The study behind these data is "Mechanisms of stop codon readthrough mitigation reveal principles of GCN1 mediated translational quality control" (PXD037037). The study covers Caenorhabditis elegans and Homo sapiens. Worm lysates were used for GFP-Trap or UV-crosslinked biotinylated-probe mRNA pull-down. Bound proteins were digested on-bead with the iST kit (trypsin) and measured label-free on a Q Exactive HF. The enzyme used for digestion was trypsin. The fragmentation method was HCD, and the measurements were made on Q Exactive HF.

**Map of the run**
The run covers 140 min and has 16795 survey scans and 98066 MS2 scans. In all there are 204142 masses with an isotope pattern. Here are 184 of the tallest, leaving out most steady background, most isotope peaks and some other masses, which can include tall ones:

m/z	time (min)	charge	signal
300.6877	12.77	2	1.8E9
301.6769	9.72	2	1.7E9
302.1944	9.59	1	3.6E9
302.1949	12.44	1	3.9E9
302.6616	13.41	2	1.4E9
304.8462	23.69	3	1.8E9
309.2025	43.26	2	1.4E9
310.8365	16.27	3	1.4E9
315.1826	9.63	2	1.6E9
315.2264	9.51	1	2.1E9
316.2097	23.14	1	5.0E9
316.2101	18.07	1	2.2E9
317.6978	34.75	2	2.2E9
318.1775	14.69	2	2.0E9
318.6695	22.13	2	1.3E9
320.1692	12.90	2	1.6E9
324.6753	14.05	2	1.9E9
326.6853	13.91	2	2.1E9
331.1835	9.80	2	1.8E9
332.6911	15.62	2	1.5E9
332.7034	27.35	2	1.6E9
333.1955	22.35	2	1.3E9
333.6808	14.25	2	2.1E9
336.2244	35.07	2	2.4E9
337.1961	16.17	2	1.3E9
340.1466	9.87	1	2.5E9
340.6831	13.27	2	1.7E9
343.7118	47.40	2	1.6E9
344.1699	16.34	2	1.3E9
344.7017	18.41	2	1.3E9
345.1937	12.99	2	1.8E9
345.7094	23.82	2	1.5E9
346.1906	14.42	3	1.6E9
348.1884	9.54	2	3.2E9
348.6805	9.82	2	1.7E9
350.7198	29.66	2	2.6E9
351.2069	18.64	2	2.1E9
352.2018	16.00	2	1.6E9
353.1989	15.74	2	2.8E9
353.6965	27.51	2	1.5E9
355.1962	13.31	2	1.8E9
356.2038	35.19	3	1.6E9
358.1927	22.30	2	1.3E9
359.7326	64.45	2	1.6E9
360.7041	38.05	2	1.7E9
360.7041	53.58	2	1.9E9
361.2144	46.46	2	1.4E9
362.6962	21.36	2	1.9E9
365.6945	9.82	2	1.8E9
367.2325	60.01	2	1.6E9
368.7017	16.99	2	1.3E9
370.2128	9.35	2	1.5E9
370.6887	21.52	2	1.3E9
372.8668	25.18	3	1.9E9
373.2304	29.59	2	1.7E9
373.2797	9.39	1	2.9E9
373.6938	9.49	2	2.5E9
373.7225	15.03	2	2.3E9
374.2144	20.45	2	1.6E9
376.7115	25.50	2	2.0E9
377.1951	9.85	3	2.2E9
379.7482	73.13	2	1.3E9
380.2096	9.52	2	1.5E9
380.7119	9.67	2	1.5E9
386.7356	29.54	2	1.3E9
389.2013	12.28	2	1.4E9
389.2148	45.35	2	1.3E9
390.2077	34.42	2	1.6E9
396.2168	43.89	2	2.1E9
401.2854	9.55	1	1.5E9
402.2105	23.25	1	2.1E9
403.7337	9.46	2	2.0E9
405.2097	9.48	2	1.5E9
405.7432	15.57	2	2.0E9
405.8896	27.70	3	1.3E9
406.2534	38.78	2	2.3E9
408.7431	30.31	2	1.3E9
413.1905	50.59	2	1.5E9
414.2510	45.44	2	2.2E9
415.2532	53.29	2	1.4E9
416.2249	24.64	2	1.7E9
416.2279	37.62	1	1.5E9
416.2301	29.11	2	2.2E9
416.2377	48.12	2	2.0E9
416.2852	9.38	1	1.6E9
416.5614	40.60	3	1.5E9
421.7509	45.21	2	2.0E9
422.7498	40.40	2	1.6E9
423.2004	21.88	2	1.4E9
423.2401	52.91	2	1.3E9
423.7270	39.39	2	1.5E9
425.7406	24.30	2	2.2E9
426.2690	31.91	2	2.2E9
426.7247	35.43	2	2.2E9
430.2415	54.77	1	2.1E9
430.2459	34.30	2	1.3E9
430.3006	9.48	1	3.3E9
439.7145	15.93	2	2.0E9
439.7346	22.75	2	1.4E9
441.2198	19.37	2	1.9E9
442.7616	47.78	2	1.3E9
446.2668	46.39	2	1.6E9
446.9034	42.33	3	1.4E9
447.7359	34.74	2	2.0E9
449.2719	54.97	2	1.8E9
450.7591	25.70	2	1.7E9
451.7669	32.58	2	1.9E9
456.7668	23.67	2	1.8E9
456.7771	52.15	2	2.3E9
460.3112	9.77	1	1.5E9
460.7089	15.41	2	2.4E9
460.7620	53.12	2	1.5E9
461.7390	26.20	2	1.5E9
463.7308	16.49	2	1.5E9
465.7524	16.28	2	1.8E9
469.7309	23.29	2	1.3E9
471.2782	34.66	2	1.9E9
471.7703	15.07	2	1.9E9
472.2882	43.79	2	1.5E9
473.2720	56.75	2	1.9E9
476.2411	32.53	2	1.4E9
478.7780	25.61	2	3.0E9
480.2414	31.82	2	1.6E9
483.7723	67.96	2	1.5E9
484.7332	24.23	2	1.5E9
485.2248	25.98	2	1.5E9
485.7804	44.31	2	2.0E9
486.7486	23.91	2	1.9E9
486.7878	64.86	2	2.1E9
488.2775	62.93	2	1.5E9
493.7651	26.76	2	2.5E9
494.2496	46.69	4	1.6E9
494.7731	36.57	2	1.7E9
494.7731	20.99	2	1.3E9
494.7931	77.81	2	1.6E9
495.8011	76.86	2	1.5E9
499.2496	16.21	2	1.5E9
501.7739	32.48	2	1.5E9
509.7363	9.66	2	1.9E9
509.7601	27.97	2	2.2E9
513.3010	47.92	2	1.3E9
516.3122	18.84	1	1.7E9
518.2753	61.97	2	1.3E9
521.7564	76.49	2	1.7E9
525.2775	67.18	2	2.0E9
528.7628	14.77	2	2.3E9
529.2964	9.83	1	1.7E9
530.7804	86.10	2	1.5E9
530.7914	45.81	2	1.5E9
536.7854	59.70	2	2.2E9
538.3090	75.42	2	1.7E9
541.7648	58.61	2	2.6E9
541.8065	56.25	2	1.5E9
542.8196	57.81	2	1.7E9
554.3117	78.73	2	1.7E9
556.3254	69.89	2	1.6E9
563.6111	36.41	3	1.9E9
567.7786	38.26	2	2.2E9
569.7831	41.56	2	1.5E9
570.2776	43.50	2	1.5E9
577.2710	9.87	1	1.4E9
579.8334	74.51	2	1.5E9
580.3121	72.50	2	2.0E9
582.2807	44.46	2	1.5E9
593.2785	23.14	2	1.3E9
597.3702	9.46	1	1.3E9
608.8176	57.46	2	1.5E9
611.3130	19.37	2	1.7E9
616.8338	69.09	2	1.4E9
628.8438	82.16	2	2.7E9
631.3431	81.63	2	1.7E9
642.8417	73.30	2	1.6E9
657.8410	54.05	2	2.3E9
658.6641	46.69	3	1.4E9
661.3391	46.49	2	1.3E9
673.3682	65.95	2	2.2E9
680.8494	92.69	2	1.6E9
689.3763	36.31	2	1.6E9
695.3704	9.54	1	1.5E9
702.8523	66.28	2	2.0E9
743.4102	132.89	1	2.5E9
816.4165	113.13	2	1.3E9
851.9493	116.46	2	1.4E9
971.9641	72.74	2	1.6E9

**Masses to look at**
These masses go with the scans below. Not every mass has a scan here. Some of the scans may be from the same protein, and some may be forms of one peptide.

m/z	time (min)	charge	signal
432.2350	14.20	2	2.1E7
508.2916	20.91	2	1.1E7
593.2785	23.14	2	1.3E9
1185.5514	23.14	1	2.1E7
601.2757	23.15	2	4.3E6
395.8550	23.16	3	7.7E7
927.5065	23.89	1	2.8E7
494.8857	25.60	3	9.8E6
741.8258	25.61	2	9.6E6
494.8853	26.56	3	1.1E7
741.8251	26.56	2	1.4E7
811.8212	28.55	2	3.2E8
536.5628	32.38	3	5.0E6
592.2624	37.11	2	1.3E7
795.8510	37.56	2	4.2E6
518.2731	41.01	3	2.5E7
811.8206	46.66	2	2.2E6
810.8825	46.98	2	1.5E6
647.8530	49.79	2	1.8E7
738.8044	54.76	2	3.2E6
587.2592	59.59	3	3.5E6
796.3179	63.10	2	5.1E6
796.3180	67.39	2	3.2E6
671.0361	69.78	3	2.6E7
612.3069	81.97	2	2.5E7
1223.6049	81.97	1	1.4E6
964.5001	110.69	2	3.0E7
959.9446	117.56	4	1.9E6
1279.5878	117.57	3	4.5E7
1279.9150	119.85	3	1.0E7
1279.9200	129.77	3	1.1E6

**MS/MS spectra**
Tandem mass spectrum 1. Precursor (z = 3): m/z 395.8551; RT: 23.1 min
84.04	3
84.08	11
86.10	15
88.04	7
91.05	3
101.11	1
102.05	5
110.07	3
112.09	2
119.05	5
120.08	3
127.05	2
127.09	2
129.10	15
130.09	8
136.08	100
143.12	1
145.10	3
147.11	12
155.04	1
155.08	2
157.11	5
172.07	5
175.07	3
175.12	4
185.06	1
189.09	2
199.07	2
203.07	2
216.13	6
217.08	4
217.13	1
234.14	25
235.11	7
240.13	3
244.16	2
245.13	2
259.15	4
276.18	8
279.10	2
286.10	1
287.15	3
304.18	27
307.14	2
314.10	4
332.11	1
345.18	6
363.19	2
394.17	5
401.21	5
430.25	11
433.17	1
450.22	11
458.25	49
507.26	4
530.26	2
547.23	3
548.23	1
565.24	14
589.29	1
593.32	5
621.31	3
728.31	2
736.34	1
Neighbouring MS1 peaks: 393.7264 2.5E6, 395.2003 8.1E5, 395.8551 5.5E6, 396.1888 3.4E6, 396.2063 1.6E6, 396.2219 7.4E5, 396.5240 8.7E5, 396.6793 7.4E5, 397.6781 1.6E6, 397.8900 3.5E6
Rank 1: RFPGYDSESK - firm
Fragment matches: 136.08 is imm. Y, 458.25 is b4, 304.18 is b2, 234.14 is y2, 129.10 is y1-H2O, 565.24 is y5, 147.11 is y1, 84.08 is imm. K-NH3, 450.22 is y4, 430.25 is a4, 276.18 is a2, 130.09 is y1-NH3, 88.04 is imm. D, 345.18 is y3-H2O, 216.13 is y2-H2O, 593.32 is a5, 102.05 is imm. E, 217.08 is SE internal, 314.10 is DSE-H2O internal, 547.23 is y5-H2O, 621.31 is b5, 175.07 is DS-CO internal, 84.04 is imm. E-H2O, 120.08 is imm. F, 287.15 is b2-NH3, 127.09 is PG-CO internal, 199.07 is SE-H2O internal, 189.09 is SE-CO internal, 279.10 is YD internal, 363.19 is y3, 112.09 is imm. R-NH3, 203.07 is DS internal, 155.08 is PG internal, 728.31 is y6, 245.13 is FP internal, 332.11 is DSE internal, 433.17 is PGYD internal, 101.11 is imm. K, 217.13 is FP-CO internal, 736.34 is b6, 185.06 is DS-H2O internal

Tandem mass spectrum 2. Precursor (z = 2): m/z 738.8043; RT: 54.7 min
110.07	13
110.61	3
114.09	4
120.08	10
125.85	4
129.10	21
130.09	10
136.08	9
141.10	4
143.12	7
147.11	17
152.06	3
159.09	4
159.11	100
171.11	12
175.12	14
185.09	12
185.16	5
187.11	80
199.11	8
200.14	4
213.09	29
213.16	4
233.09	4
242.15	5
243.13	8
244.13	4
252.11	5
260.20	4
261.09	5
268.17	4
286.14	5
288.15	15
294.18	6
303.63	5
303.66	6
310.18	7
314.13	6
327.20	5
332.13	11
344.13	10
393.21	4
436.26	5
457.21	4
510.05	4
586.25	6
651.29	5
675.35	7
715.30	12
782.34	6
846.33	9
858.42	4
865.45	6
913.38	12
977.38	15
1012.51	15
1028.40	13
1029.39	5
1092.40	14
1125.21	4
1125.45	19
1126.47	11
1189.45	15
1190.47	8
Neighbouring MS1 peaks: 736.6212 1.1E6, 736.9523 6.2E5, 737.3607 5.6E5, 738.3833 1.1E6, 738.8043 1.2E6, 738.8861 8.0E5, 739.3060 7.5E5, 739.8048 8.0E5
Rank 1: SVTPDMMEEM[+15.9949]YK - firm
Fragment matches: 159.11 is a2, 187.11 is b2, 213.09 is PD internal, 129.10 is y1-H2O, 1125.45 is y9-CH4SO, 147.11 is y1, 1189.45 is y9, 977.38 is y7, 288.15 is b3, 1092.40 is y8, 1028.40 is y8-CH4SO, 171.11 is TP-CO internal, 913.38 is y7-CH4SO, 185.09 is PD-CO internal, 715.30 is y5, 130.09 is y1-NH3, 344.13 is PDM internal, 136.08 is imm. Y, 846.33 is y6, 199.11 is TP internal, 310.18 is y2, 782.34 is y6-CH4SO, 586.25 is y4, 314.13 is TPD internal, 651.29 is y5-CH4SO, 261.09 is ME internal, 457.21 is y3, 393.21 is y3-CH4SO

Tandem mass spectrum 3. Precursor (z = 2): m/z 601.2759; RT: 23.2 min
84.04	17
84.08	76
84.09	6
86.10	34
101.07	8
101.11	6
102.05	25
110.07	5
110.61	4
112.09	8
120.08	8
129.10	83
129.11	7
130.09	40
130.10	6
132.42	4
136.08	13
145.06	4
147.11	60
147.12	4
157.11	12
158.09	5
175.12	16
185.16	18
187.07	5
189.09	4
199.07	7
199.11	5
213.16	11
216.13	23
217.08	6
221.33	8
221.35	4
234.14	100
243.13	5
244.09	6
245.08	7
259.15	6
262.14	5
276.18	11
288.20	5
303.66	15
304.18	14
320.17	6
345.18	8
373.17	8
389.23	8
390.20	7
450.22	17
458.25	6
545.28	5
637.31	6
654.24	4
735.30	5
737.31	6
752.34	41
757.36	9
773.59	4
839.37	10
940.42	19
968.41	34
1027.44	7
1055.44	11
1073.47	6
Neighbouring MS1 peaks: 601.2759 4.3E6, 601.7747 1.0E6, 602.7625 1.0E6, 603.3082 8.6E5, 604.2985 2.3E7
Relative to scan 1, the neutral mass is about 15.99 Da heavier. Recurring here: that scan's b2, y1, y2 and y4. Shifted by that mass: that scan's b5 to 637.31, b6 to 752.34.
Rank 1: RFP[+15.9949]GYDSESK - fair
Fragment matches: 234.14 is y2, 129.10 is y1-H2O, 84.08 is imm. K-NH3, 147.11 is y1, 752.34 is b6, 130.09 is y1-NH3, 968.41 is b8, 102.05 is imm. E, 216.13 is y2-H2O, 940.42 is a8, 450.22 is y4, 84.04 is imm. E-H2O, 304.18 is b2, 136.08 is imm. Y, 276.18 is a2, 1055.44 is b9, 839.37 is b7, 120.08 is imm. F, 345.18 is y3-H2O, 112.09 is imm. R-NH3, 389.23 is a3, 199.07 is SE-H2O internal, 129.11 is a1, 1027.44 is y9-H2O, 217.08 is SE internal, 101.11 is imm. K, 637.31 is b5, 735.30 is b6-NH3, 189.09 is SE-CO internal

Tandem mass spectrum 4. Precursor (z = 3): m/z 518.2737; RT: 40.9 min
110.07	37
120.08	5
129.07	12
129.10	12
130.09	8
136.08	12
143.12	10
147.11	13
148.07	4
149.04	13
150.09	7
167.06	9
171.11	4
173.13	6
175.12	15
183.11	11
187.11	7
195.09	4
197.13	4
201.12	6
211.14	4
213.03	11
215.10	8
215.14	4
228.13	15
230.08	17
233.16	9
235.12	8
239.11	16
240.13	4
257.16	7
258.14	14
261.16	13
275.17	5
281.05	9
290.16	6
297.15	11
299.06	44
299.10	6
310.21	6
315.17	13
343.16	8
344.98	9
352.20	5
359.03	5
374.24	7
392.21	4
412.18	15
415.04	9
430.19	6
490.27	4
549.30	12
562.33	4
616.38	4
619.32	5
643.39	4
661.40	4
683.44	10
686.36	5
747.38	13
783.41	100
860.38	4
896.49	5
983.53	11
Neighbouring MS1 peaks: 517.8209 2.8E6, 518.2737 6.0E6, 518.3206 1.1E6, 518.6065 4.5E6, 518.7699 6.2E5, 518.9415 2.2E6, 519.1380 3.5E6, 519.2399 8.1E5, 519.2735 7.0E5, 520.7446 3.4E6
Rank 1: GAVDGGLSIPHSTK[+58.0055]R - fair
Fragment matches: 783.41 is y6, 110.07 is imm. H, 230.08 is DGG internal, 228.13 is b3, 175.12 is y1, 258.14 is GLS internal, 315.17 is a4, 129.07 is b2, 549.30 is y4, 983.53 is y8, 343.16 is b4, 896.49 is y7, 686.36 is y5, 240.13 is GLS-H2O internal, 392.21 is y6²⁺

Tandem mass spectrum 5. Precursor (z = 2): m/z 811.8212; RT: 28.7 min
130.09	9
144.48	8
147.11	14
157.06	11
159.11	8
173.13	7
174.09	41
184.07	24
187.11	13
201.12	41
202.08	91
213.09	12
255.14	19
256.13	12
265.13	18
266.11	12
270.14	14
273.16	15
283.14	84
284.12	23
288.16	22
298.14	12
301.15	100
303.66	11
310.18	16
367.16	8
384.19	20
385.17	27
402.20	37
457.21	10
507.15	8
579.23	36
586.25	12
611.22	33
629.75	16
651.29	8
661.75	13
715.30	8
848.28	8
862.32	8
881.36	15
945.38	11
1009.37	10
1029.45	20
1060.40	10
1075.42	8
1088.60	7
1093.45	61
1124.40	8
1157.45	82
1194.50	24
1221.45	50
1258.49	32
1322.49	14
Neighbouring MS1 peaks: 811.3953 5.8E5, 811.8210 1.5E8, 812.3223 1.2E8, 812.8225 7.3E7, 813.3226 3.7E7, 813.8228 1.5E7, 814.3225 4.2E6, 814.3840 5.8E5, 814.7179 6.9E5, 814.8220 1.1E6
Rank 1: NSVTPDMM[+31.9898]EEM[+15.9949]YK - tentative or NSVTPDM[+31.9898]MEEM[+15.9949]YK - tentative
Same sequence; the site is what is uncertain.
Fragment matches (top candidate): 301.15 is b3, 202.08 is b2, 283.14 is b3-H2O, 1157.45 is y9-CH4SO, 1221.45 is y9, 201.12 is VT internal, 174.09 is a2, 402.20 is b4, 579.23 is y9-CH4SO²⁺, 611.22 is y9²⁺, 1258.49 is y10-CH4SO, 385.17 is b4-NH3, 184.07 is b2-H2O, 284.12 is b3-NH3, 288.16 is SVT internal, 384.19 is b4-H2O, 310.18 is y2, 629.75 is y10-CH4SO²⁺, 273.16 is a3, 1322.49 is y10, 270.14 is SVT-H2O internal, 147.11 is y1, 661.75 is y10²⁺, 187.11 is SV internal, 213.09 is PD internal, 586.25 is y4, 457.21 is y3, 1009.37 is y7, 130.09 is y1-NH3, 715.30 is y5, 159.11 is SV-CO internal, 1124.40 is y8, 173.13 is VT-CO internal

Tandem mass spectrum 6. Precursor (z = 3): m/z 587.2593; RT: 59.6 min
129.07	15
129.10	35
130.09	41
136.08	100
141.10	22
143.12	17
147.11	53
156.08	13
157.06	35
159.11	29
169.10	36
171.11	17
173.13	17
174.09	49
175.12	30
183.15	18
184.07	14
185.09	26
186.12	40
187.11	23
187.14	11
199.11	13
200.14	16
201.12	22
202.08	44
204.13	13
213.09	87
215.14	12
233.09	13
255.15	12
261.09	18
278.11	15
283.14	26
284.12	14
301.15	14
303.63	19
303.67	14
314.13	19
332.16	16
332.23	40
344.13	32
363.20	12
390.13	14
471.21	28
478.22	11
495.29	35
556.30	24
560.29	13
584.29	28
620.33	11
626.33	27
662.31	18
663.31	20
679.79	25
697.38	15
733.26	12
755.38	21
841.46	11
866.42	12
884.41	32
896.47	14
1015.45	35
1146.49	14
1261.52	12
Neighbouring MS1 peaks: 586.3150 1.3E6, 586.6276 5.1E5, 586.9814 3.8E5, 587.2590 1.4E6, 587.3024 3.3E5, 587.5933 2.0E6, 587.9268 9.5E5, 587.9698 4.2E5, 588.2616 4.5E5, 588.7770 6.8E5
Rank 1: NSVTPDMMEEMYK[+57.0215]K - tentative or NSVTPDMMEEMYKK[+57.0215] - speculative
Same sequence; the site is what is uncertain.
Fragment matches (top candidate): 136.08 is imm. Y, 147.11 is y1, 174.09 is a2, 202.08 is b2, 130.09 is y1-NH3, 332.23 is y2, 495.29 is y3, 1015.45 is y7, 129.10 is y1-H2O, 344.13 is PDM internal, 884.41 is y6, 626.33 is y4, 283.14 is b3-H2O, 679.79 is y10²⁺, 755.38 is y5, 314.13 is TPD internal, 301.15 is b3, 1146.49 is y8, 184.07 is b2-H2O, 284.12 is b3-NH3, 390.13 is MEE internal, 1261.52 is y9

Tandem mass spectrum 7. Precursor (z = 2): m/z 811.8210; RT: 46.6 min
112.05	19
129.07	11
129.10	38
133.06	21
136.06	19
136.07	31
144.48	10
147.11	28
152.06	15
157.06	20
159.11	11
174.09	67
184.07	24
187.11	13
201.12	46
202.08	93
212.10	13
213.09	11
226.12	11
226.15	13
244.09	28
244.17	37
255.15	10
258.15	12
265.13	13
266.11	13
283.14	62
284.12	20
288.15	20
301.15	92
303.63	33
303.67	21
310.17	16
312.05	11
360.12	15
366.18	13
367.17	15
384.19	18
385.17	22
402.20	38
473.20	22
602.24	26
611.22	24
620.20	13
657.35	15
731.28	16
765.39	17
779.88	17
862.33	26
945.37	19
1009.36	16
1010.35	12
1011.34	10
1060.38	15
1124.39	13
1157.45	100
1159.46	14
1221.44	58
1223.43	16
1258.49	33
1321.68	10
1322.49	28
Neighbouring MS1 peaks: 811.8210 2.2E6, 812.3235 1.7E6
Rank 1: NSVTPDM[+15.9949]MEEM[+31.9898]YK - fair or NSVTPDMM[+15.9949]EEM[+31.9898]YK - speculative
Same sequence; the site is what is uncertain.
Fragment matches (top candidate): 1157.45 is y9-CH4SO, 202.08 is b2, 301.15 is b3, 174.09 is a2, 283.14 is b3-H2O, 1221.44 is y9, 201.12 is VT internal, 402.20 is b4, 129.10 is y1-H2O, 1258.49 is y10-CH4SO, 136.07 is imm. Y, 147.11 is y1, 1322.49 is y10, 862.33 is y6, 602.24 is y4, 611.22 is y9²⁺, 184.07 is b2-H2O, 385.17 is b4-NH3, 473.20 is y3, 284.12 is b3-NH3, 288.15 is SVT internal, 945.37 is y7-CH4SO, 384.19 is b4-H2O, 1009.36 is y7, 310.17 is y2, 731.28 is y5, 360.12 is PDM[+15.9949] internal, 1060.38 is y8-CH4SO, 620.20 is PDM[+15.9949]ME internal, 1124.39 is y8, 187.11 is SV internal, 159.11 is SV-CO internal, 213.09 is PD internal

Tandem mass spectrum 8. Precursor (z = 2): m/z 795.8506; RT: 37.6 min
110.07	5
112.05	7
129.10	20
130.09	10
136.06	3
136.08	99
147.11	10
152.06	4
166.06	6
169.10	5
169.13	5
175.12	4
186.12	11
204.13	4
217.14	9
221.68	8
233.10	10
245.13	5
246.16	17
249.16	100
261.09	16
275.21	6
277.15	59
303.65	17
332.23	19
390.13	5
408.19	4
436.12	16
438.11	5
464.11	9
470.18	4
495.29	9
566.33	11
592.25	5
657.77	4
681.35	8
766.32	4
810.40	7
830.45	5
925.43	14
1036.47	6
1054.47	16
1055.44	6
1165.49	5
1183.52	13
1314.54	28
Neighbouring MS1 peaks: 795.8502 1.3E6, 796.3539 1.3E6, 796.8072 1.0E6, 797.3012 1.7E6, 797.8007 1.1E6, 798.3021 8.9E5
Rank 1: YLMEEDEDAYK[+57.0215]K - fair
Fragment matches: 249.16 is a2, 136.08 is imm. Y, 277.15 is b2, 1314.54 is y10, 129.10 is y1-H2O, 332.23 is y2, 261.09 is ME internal, 1054.47 is y8, 925.43 is y7, 1183.52 is y9, 566.33 is y4, 130.09 is y1-NH3, 147.11 is y1, 233.10 is ME-CO internal, 495.29 is y3, 217.14 is LM-CO internal, 681.35 is y5, 810.40 is y6, 1036.47 is y8-H2O, 1165.49 is y9-H2O, 245.13 is LM internal, 390.13 is MEE internal, 592.25 is y9²⁺, 657.77 is y10²⁺, 408.19 is b3

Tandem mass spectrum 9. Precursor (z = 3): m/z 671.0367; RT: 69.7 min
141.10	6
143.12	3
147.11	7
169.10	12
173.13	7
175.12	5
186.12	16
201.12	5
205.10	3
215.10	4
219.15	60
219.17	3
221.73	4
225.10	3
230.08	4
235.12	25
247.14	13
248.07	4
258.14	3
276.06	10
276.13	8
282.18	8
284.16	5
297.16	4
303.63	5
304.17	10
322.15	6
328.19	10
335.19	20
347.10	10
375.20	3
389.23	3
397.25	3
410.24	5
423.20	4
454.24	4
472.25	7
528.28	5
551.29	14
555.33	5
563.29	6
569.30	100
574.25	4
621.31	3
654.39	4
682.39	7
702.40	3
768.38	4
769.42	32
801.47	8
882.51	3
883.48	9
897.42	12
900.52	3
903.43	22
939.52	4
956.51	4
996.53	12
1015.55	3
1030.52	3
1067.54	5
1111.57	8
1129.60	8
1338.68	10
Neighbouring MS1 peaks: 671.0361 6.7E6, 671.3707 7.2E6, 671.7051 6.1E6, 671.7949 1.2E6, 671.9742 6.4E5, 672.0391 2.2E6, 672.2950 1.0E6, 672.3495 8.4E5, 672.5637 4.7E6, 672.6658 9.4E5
Rank 1: VFGALK[+57.0215]GAVDGGLSIPHSTK - fair
Fragment matches: 569.30 is y5, 219.15 is a2, 769.42 is y7, 235.12 is PH internal, 335.19 is y3, 551.29 is y5-H2O, 247.14 is b2, 304.17 is b3, 801.47 is b8, 1111.57 is y11, 276.13 is FGA internal, 1129.60 is b12, 173.13 is LS-CO internal, 682.39 is y6, 147.11 is y1, 472.25 is y4, 322.15 is PHS internal, 201.12 is LS internal, 528.28 is b11-NH3²⁺, 230.08 is DGG internal, 454.24 is y4-H2O, 423.20 is PHST internal, 956.51 is y19²⁺, 939.52 is y9, 215.10 is VD internal, 375.20 is b4, 225.10 is HS internal, 900.52 is b9, 1015.55 is b10, 258.14 is GLS internal, 882.51 is y8, 205.10 is FG internal

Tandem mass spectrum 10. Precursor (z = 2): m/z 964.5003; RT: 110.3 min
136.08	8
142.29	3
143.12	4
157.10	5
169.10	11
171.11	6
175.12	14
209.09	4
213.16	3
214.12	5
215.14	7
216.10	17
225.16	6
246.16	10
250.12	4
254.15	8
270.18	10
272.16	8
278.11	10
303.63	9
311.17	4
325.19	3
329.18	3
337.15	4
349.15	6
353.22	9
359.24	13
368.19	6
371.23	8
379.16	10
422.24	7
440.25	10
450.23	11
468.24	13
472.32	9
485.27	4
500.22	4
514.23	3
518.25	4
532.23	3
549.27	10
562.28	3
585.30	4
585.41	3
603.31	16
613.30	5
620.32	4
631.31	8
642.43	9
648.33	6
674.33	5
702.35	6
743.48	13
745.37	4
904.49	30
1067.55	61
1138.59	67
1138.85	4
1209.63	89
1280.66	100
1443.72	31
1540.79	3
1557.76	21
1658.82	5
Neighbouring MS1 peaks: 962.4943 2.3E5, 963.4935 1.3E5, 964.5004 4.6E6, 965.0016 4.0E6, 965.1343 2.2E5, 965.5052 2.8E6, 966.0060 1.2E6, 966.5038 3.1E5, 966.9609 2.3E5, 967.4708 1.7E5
Rank 1: no reliable match

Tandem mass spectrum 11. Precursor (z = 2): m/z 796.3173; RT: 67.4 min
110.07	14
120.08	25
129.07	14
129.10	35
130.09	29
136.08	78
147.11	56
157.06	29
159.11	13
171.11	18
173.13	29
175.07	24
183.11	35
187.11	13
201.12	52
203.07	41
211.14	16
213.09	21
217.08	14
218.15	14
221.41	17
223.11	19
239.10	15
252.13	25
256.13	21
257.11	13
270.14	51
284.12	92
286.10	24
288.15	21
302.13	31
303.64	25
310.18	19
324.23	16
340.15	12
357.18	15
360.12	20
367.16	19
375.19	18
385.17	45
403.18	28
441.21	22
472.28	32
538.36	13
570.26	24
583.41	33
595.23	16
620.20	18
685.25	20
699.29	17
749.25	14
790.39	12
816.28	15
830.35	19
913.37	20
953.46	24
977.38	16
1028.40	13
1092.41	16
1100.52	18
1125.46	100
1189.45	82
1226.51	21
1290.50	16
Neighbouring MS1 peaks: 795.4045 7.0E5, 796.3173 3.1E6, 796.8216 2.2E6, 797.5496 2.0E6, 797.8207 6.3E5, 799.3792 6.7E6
Relative to scan 2, the neutral mass is about 115.03 Da heavier. The peaks in common include that scan's y1, y2, y7, y8 and y9. Moved by the same mass: that scan's b2 to 302.13 (b3 here), b3 to 403.18 (b4 here).
Rank 1: N[+0.9840]SVTPDM[+15.9949]MEEMYK - fair or N[+0.9840]SVTPDMM[+15.9949]EEMYK - speculative
Same sequence; the site is what is uncertain.
Fragment matches (top candidate): 1125.46 is y9-CH4SO, 284.12 is b3-H2O, 1189.45 is y9, 136.08 is imm. Y, 147.11 is y1, 270.14 is SVT-H2O internal, 385.17 is b4-H2O, 203.07 is b2, 129.10 is y1-H2O, 302.13 is b3, 130.09 is y1-NH3, 403.18 is b4, 570.26 is y4, 175.07 is a2, 441.21 is y3, 288.15 is SVT internal, 1226.51 is y10-CH4SO, 360.12 is PDM[+15.9949] internal, 310.18 is y2, 830.35 is y6, 620.20 is PDM[+15.9949]ME internal, 375.19 is a4, 699.29 is y5, 1092.41 is y8, 977.38 is y7, 1290.50 is y10, 595.23 is y9²⁺, 749.25 is PDM[+15.9949]MEE internal, 1028.40 is y8-CH4SO

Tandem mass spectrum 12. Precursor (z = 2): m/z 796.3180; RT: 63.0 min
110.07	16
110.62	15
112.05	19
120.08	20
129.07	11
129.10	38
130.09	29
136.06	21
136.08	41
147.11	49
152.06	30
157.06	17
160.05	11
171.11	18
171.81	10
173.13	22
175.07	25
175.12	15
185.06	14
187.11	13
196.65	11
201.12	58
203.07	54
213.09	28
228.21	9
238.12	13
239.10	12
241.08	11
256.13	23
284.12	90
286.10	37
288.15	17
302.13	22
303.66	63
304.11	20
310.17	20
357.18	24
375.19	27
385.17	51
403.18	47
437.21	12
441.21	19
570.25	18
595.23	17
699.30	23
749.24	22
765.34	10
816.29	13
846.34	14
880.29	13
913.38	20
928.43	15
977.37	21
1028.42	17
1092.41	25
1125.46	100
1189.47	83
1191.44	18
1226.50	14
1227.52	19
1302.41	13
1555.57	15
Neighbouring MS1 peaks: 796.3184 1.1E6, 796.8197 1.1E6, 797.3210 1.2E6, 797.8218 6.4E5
Against scan 2, the neutral mass is about 115.03 Da heavier. Shared peaks include that scan's y1, y2, y6, y7, y8 and y9. Moved by the same mass: scan 2's b2 to 302.13 (b3 here), b3 to 403.18 (b4 here).
Rank 1: N[+0.9840]SVTPDMM[+15.9949]EEMYK - good or N[+0.9840]SVTPDM[+15.9949]MEEMYK - speculative
Same sequence; the site is what is uncertain.
Fragment matches (top candidate): 1125.46 is y9-CH4SO, 284.12 is b3-H2O, 1189.47 is y9, 201.12 is VT internal, 203.07 is b2, 385.17 is b4-H2O, 147.11 is y1, 403.18 is b4, 136.08 is imm. Y, 129.10 is y1-H2O, 130.09 is y1-NH3, 213.09 is PD internal, 375.19 is a4, 1092.41 is y8, 175.07 is a2, 699.30 is y5, 173.13 is VT-CO internal, 749.24 is PDMM[+15.9949]EE internal, 302.13 is b3, 977.37 is y7, 913.38 is y7-CH4SO, 310.17 is y2, 441.21 is y3, 570.25 is y4, 288.15 is SVT internal, 595.23 is y9²⁺, 1226.50 is y10-CH4SO, 846.34 is y6, 185.06 is b2-H2O, 187.11 is SV internal

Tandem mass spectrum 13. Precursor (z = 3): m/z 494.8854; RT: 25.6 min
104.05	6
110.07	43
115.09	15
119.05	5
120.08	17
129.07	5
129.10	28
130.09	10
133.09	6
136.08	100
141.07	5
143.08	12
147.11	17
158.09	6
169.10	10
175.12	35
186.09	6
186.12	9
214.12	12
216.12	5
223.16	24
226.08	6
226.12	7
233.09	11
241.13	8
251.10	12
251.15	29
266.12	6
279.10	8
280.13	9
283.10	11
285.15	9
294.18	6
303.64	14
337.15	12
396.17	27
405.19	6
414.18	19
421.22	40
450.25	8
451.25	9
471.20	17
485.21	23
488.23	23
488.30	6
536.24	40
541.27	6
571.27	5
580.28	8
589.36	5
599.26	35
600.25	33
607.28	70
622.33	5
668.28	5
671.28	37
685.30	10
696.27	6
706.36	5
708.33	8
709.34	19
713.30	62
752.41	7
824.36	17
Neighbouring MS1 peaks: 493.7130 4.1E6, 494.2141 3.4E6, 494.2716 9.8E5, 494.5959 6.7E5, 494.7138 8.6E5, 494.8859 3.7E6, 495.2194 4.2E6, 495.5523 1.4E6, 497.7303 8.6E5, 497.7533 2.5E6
Rank 1: HIM[+31.9898]GQNVADYM[+15.9949]R - good
Fragment matches: 136.08 is imm. Y, 607.28 is y5-CH4SO, 713.30 is b6, 110.07 is imm. H, 421.22 is y3-CH4SO, 536.24 is y4-CH4SO, 671.28 is y5, 599.26 is b5, 175.12 is y1, 600.25 is y4, 251.15 is b2, 396.17 is b3-H2O, 223.16 is a2, 485.21 is y3, 414.18 is b3, 471.20 is b4, 251.10 is DY-CO internal, 214.12 is NV internal, 685.30 is a6, 186.12 is NV-CO internal, 285.15 is NVA internal, 279.10 is DY internal, 186.09 is GQ internal, 696.27 is b6-NH3, 158.09 is y1-NH3, 104.05 is imm. M, 571.27 is a5

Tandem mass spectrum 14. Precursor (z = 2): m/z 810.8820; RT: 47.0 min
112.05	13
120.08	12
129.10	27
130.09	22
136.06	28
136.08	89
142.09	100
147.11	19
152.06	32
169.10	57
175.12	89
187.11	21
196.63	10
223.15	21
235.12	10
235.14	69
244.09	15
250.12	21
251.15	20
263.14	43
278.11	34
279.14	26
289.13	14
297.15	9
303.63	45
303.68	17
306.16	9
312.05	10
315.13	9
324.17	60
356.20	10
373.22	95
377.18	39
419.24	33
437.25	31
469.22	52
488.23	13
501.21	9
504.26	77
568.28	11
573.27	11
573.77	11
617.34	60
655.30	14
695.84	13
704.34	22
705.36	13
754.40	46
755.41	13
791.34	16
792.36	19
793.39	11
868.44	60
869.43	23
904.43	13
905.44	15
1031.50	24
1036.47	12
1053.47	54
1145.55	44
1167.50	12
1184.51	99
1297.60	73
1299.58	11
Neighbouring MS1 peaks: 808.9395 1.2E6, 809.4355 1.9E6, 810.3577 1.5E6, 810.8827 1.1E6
Rank 1: K[+58.0055]HIMGQNVADYMR - fair
Fragment matches: 1184.51 is y10, 175.12 is y1, 136.08 is imm. Y, 1297.60 is y11, 324.17 is b2, 1053.47 is y9, 469.22 is y3, 377.18 is b6²⁺, 419.24 is b3-H2O, 437.25 is b3, 289.13 is y2-NH3, 1167.50 is y10-NH3, 568.28 is b4, 306.16 is y2

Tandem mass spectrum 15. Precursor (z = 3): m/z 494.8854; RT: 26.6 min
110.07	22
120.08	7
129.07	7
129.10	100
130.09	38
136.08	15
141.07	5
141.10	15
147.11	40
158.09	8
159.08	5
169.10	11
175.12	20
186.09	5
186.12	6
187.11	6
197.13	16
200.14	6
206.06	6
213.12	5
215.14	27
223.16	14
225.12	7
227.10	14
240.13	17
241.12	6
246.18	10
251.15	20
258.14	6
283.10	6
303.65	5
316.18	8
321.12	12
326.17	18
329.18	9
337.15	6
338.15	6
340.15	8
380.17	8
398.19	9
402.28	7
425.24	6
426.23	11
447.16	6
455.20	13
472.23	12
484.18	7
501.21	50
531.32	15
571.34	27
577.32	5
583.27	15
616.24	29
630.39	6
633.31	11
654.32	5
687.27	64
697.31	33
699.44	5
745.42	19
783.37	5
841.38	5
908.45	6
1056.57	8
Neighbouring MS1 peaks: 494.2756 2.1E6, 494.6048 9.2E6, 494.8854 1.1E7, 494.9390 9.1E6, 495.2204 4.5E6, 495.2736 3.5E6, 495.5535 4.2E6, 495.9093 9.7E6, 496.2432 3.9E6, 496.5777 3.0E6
Rank 1: HIM[+15.9949]GQNVADYM[+31.9898]R - good
Fragment matches: 687.27 is y5, 501.21 is y3, 697.31 is b6, 616.24 is y4, 110.07 is imm. H, 175.12 is y1, 251.15 is b2, 136.08 is imm. Y, 583.27 is b5, 223.16 is a2, 321.12 is y2-NH3, 633.31 is b6-CH4SO, 398.19 is b3, 380.17 is b3-H2O, 340.15 is b6-H2O²⁺, 158.09 is y1-NH3, 484.18 is y3-NH3, 338.15 is y2, 447.16 is M[+15.9949]GQN internal

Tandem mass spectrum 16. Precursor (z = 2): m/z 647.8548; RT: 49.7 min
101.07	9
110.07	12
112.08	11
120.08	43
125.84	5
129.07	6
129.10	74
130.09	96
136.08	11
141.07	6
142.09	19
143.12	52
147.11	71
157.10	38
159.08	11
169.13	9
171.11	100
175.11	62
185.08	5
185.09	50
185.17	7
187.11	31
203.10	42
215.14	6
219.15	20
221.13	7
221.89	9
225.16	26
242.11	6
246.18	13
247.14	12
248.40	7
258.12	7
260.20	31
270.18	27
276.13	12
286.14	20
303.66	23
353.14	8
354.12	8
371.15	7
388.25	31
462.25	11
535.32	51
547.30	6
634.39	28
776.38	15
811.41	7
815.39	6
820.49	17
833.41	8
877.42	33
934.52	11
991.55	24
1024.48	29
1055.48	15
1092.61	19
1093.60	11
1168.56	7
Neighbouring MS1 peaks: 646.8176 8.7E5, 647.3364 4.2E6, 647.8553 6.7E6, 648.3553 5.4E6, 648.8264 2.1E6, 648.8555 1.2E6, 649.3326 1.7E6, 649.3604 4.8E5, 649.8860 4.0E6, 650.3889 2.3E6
Rank 1: TTTGNK[+58.0055]VFGALK - fair
Fragment matches: 130.09 is y1-NH3, 129.10 is y1-H2O, 147.11 is y1, 175.11 is a2, 535.32 is y5, 185.09 is b2-H2O, 120.08 is imm. F, 203.10 is b2, 260.20 is y2, 388.25 is y4, 634.39 is y6, 991.55 is y9, 286.14 is b3-H2O, 219.15 is VF-CO internal, 1092.61 is y10, 820.49 is y7, 247.14 is VF internal, 276.13 is FGA internal, 159.08 is TG internal, 101.07 is GA-CO internal, 141.07 is TG-H2O internal, 129.07 is GA internal

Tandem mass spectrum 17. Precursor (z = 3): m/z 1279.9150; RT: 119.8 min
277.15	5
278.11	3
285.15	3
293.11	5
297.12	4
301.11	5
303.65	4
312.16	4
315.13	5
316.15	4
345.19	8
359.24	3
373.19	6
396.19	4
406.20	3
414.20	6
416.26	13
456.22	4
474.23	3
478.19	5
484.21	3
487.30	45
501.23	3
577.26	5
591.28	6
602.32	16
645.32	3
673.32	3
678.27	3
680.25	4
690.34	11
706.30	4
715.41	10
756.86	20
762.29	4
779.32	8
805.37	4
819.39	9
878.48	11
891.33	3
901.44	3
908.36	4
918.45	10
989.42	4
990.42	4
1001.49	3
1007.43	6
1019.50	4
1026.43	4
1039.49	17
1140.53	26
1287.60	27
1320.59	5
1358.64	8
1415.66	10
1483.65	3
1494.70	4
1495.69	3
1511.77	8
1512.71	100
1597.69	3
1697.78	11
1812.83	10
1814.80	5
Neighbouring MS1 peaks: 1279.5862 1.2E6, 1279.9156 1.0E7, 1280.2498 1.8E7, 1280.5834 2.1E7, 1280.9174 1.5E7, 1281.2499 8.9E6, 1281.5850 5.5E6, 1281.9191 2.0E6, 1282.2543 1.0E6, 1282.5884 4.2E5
Rank 1: unidentified

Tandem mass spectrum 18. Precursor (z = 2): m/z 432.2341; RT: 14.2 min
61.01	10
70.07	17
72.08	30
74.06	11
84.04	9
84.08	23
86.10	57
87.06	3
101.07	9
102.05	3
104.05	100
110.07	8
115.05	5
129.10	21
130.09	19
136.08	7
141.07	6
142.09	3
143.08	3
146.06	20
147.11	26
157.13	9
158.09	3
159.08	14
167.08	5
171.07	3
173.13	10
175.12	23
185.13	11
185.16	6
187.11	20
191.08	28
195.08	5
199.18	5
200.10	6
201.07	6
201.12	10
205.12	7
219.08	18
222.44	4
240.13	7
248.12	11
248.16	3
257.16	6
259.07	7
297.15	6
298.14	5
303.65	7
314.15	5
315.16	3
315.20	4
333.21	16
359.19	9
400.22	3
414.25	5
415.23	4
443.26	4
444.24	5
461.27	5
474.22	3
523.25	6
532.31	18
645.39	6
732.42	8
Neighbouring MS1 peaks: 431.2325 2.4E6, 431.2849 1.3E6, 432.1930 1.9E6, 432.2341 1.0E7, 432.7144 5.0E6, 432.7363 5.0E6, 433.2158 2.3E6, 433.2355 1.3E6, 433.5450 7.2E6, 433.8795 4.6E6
Rank 1: MSLAQK[+58.0055]K - fair
Fragment matches: 104.05 is imm. M, 86.10 is imm. L/I, 191.08 is a2, 147.11 is y1, 84.08 is imm. K-NH3, 129.10 is y1-H2O, 130.09 is y1-NH3, 532.31 is y4, 219.08 is b2, 333.21 is y2, 185.13 is LA internal, 201.12 is SL internal, 173.13 is SL-CO internal, 84.04 is imm. Q-NH3, 157.13 is LA-CO internal, 101.07 is imm. Q, 732.42 is y6, 645.39 is y5, 200.10 is AQ internal, 201.07 is b2-H2O, 444.24 is y3-NH3, 461.27 is y3, 314.15 is b3-H2O, 443.26 is y3-H2O, 315.20 is y2-H2O, 315.16 is QK[+58.0055] internal

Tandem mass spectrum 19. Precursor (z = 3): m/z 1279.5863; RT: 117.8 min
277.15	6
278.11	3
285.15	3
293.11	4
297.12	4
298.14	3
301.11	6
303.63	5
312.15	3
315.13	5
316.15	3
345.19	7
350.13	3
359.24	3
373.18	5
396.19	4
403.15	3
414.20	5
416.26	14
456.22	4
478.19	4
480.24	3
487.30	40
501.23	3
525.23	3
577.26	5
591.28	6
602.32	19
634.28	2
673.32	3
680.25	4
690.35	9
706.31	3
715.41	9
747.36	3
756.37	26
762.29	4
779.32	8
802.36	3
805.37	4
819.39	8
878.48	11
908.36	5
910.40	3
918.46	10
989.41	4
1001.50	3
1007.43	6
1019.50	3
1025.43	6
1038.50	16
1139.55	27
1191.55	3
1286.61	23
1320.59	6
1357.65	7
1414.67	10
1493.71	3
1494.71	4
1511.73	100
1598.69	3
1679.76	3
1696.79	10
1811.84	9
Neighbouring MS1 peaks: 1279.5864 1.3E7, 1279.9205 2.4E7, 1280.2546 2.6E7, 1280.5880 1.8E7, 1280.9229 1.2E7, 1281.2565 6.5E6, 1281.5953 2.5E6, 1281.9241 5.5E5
Rank 1: IYEGQVEVTGDEYNVESIDGQPGAFTC[+57.0215]YLDAGLAR - firm
Fragment matches: 1511.73 is y14, 487.30 is y5, 1139.55 is y10, 756.37 is y14²⁺, 1286.61 is y11, 602.32 is y6, 1038.50 is y9, 416.26 is y4, 878.48 is y8, 918.46 is b8, 1414.67 is y13, 1811.84 is y17, 715.41 is y7, 690.35 is b6, 819.39 is b7, 1357.65 is y12, 301.11 is DGQ internal, 1320.59 is b12, 277.15 is b2, 591.28 is b5, 373.18 is PGAF internal, 414.20 is EGQV internal, 315.13 is EGQ internal, 478.19 is YEGQ internal, 297.12 is EGQ-H2O internal, 1494.71 is y14-NH3, 293.11 is YE internal, 350.13 is YEG internal, 278.11 is YN internal, 1019.50 is b9, 1493.71 is y14-H2O, 316.15 is VES internal, 1001.50 is b9-H2O, 298.14 is VES-H2O internal, 285.15 is GQV internal, 359.24 is y3, 1679.76 is b15-NH3, 673.32 is b6-NH3, 747.36 is y14-H2O²⁺, 403.15 is TGDE internal, 802.36 is b7-NH3, 1191.55 is b11

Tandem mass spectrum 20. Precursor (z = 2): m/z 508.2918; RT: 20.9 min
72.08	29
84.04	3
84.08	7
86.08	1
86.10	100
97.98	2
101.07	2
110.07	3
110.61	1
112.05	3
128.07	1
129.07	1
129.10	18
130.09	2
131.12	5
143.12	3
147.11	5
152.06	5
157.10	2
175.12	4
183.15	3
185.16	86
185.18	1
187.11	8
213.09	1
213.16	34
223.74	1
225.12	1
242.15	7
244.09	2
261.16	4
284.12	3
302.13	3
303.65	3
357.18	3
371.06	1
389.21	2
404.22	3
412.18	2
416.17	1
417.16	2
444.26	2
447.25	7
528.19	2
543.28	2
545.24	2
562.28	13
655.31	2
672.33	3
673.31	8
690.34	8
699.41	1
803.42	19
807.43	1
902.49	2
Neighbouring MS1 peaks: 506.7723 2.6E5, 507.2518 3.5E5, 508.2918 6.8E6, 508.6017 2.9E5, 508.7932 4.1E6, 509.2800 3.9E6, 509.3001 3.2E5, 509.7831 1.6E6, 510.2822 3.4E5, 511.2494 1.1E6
Rank 1: LVIQDK[+58.0055]NK - fair
Fragment matches: 86.10 is imm. L/I, 185.16 is a2, 213.16 is b2, 72.08 is imm. V, 803.42 is y6, 129.10 is y1-H2O, 562.28 is y4, 673.31 is y5-NH3, 690.34 is y5, 84.08 is imm. K-NH3, 242.15 is IQ internal, 447.25 is y3, 147.11 is y1, 261.16 is y2, 302.13 is DK[+58.0055] internal, 84.04 is imm. Q-NH3, 672.33 is y5-H2O, 357.18 is IQD internal, 130.09 is y1-NH3, 543.28 is IQDK[+58.0055] internal, 101.07 is imm. Q, 244.09 is QD internal, 902.49 is y7, 416.17 is DK[+58.0055]N internal

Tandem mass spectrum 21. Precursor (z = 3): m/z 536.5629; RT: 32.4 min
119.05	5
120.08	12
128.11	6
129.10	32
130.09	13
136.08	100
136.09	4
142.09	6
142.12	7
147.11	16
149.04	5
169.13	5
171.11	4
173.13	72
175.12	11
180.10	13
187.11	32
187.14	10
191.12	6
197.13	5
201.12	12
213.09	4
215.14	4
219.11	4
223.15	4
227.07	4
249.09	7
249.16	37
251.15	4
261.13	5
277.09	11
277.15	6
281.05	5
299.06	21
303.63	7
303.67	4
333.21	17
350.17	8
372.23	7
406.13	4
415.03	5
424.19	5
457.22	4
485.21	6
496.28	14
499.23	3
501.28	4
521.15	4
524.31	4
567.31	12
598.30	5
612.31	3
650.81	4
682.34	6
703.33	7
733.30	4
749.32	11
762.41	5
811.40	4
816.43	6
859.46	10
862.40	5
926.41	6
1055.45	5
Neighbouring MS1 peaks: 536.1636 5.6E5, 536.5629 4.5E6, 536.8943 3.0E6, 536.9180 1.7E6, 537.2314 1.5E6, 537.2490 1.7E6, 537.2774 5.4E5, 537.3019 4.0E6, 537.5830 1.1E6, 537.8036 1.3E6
Rank 1: YLM[+15.9949]EEDEDAYK[+58.0055]K - fair
Fragment matches: 136.08 is imm. Y, 249.16 is a2, 129.10 is y1-H2O, 333.21 is y2, 147.11 is y1, 496.28 is y3, 130.09 is y1-NH3, 567.31 is y4, 682.34 is y5, 277.15 is b2, 926.41 is y7, 1055.45 is y8, 424.19 is b3, 521.15 is M[+15.9949]EED internal, 733.30 is b6-CH4SO, 406.13 is M[+15.9949]EE internal

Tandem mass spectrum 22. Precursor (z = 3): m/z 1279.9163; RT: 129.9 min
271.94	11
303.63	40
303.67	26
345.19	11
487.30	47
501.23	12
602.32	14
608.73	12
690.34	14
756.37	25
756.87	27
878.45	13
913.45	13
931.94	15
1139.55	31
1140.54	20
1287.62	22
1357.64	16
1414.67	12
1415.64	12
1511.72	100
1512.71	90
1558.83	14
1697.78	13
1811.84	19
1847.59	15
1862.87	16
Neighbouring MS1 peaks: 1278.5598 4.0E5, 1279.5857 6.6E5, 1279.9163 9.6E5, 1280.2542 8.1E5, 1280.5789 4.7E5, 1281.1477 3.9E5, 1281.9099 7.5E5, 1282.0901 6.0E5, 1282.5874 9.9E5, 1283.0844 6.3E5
Rank 1: IYEGQVEVTGDEYN[+0.9840]VESIDGQPGAFTC[+57.0215]YLDAGLAR - speculative
Fragment matches: 1511.72 is y14, 487.30 is y5, 1139.55 is y10, 756.87 is y14²⁺ 13C, 756.37 is y14²⁺, 1811.84 is y17, 1357.64 is y12, 1862.87 is y34²⁺, 690.34 is b6, 602.32 is y6, 1697.78 is b15, 1414.67 is y13

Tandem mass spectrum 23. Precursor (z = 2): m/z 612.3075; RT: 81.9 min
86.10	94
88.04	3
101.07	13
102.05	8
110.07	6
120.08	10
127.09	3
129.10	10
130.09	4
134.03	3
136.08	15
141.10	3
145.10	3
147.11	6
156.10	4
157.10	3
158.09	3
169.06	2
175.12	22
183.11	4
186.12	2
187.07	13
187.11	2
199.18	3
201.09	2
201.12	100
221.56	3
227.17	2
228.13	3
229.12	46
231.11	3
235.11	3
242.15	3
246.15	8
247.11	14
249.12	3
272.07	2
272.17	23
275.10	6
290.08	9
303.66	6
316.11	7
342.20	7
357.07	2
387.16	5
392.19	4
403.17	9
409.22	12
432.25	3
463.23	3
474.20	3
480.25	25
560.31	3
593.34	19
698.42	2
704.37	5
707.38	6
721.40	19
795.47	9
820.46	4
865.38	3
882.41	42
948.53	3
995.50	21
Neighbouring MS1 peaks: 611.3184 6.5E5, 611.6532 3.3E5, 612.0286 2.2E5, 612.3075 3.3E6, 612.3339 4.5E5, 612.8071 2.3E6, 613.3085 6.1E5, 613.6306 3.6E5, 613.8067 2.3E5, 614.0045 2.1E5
Rank 1: DIIC[+57.0215]Q[+0.9840]IAYAR - firm
Fragment matches: 201.12 is a2, 86.10 is imm. L/I, 229.12 is b2, 882.41 is y7, 480.25 is y4, 175.12 is y1, 995.50 is y8, 593.34 is y5, 136.08 is imm. Y, 409.22 is y3, 290.08 is C[+57.0215]Q[+0.9840] internal, 403.17 is IC[+57.0215]Q[+0.9840] internal, 246.15 is y2, 342.20 is b3, 392.19 is y3-NH3, 865.38 is y7-NH3, 474.20 is C[+57.0215]Q[+0.9840]IA internal, 88.04 is a1, 158.09 is y1-NH3, 463.23 is y4-NH3, 235.11 is AY internal, 199.18 is II-CO internal, 227.17 is II internal

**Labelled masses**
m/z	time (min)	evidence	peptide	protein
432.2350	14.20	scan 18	MSLAQK[+58.0055]K (uncertain)	RPL5, if the peptide is right
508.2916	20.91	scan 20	LVIQDK[+58.0055]NK (uncertain)	RPL5, if the peptide is right
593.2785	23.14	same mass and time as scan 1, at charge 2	RFPGYDSESK	RPL5
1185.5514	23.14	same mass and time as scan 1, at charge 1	RFPGYDSESK	RPL5
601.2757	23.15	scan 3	RFP[+15.9949]GYDSESK (uncertain)	RPL5, if the peptide is right
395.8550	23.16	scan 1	RFPGYDSESK	RPL5
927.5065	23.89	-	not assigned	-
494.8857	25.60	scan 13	HIM[+31.9898]GQNVADYM[+15.9949]R	RPL5
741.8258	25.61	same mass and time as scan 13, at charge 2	HIM[+31.9898]GQNVADYM[+15.9949]R	RPL5
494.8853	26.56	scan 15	HIM[+15.9949]GQNVADYM[+31.9898]R	RPL5
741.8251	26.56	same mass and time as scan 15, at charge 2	HIM[+15.9949]GQNVADYM[+31.9898]R	RPL5
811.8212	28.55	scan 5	NSVTPDMM[+31.9898]EEM[+15.9949]YK (site uncertain)	RPL5
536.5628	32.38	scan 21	YLM[+15.9949]EEDEDAYK[+58.0055]K (uncertain)	RPL5, if the peptide is right
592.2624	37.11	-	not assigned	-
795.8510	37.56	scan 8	YLMEEDEDAYK[+57.0215]K (uncertain)	RPL5, if the peptide is right
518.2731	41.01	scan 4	GAVDGGLSIPHSTK[+58.0055]R (uncertain)	RPL5, if the peptide is right
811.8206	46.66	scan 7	NSVTPDM[+15.9949]MEEM[+31.9898]YK (site uncertain)	RPL5
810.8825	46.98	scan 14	K[+58.0055]HIMGQNVADYMR (uncertain)	RPL5, if the peptide is right
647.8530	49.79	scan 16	TTTGNK[+58.0055]VFGALK (uncertain)	RPL5, if the peptide is right
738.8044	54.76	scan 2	SVTPDMMEEM[+15.9949]YK	RPL5
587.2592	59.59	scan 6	NSVTPDMMEEMYK[+57.0215]K (uncertain)	RPL5, if the peptide is right
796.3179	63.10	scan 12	N[+0.9840]SVTPDMM[+15.9949]EEMYK (site uncertain)	RPL5
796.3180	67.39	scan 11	N[+0.9840]SVTPDM[+15.9949]MEEMYK (site uncertain)	RPL5
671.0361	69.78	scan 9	VFGALK[+57.0215]GAVDGGLSIPHSTK (uncertain)	RPL5, if the peptide is right
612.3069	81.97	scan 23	DIIC[+57.0215]Q[+0.9840]IAYAR	RPL5
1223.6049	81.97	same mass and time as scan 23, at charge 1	DIIC[+57.0215]Q[+0.9840]IAYAR	RPL5
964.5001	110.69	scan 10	not assigned	-
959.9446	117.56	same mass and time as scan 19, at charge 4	IYEGQVEVTGDEYNVESIDGQPGAFTC[+57.0215]YLDAGLAR	RPL5
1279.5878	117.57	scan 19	IYEGQVEVTGDEYNVESIDGQPGAFTC[+57.0215]YLDAGLAR	RPL5
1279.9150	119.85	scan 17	not assigned	-
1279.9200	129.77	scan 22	IYEGQVEVTGDEYN[+0.9840]VESIDGQPGAFTC[+57.0215]YLDAGLAR (only a guess)	RPL5, if the peptide is right

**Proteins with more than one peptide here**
- Scans 1, 2, 5, 7, 11, 12, 13, 15, 19 and 23: 6 peptides of Large ribosomal subunit protein uL18 (RPL5, P46777, Homo sapiens). These scans cover residues 59-68, 118-152, 179-188, 198-209 and 229-241 of its 297 residues. Scans 3, 4, 6, 8, 9, 14, 16, 18, 20, 21 and 22 may belong here too.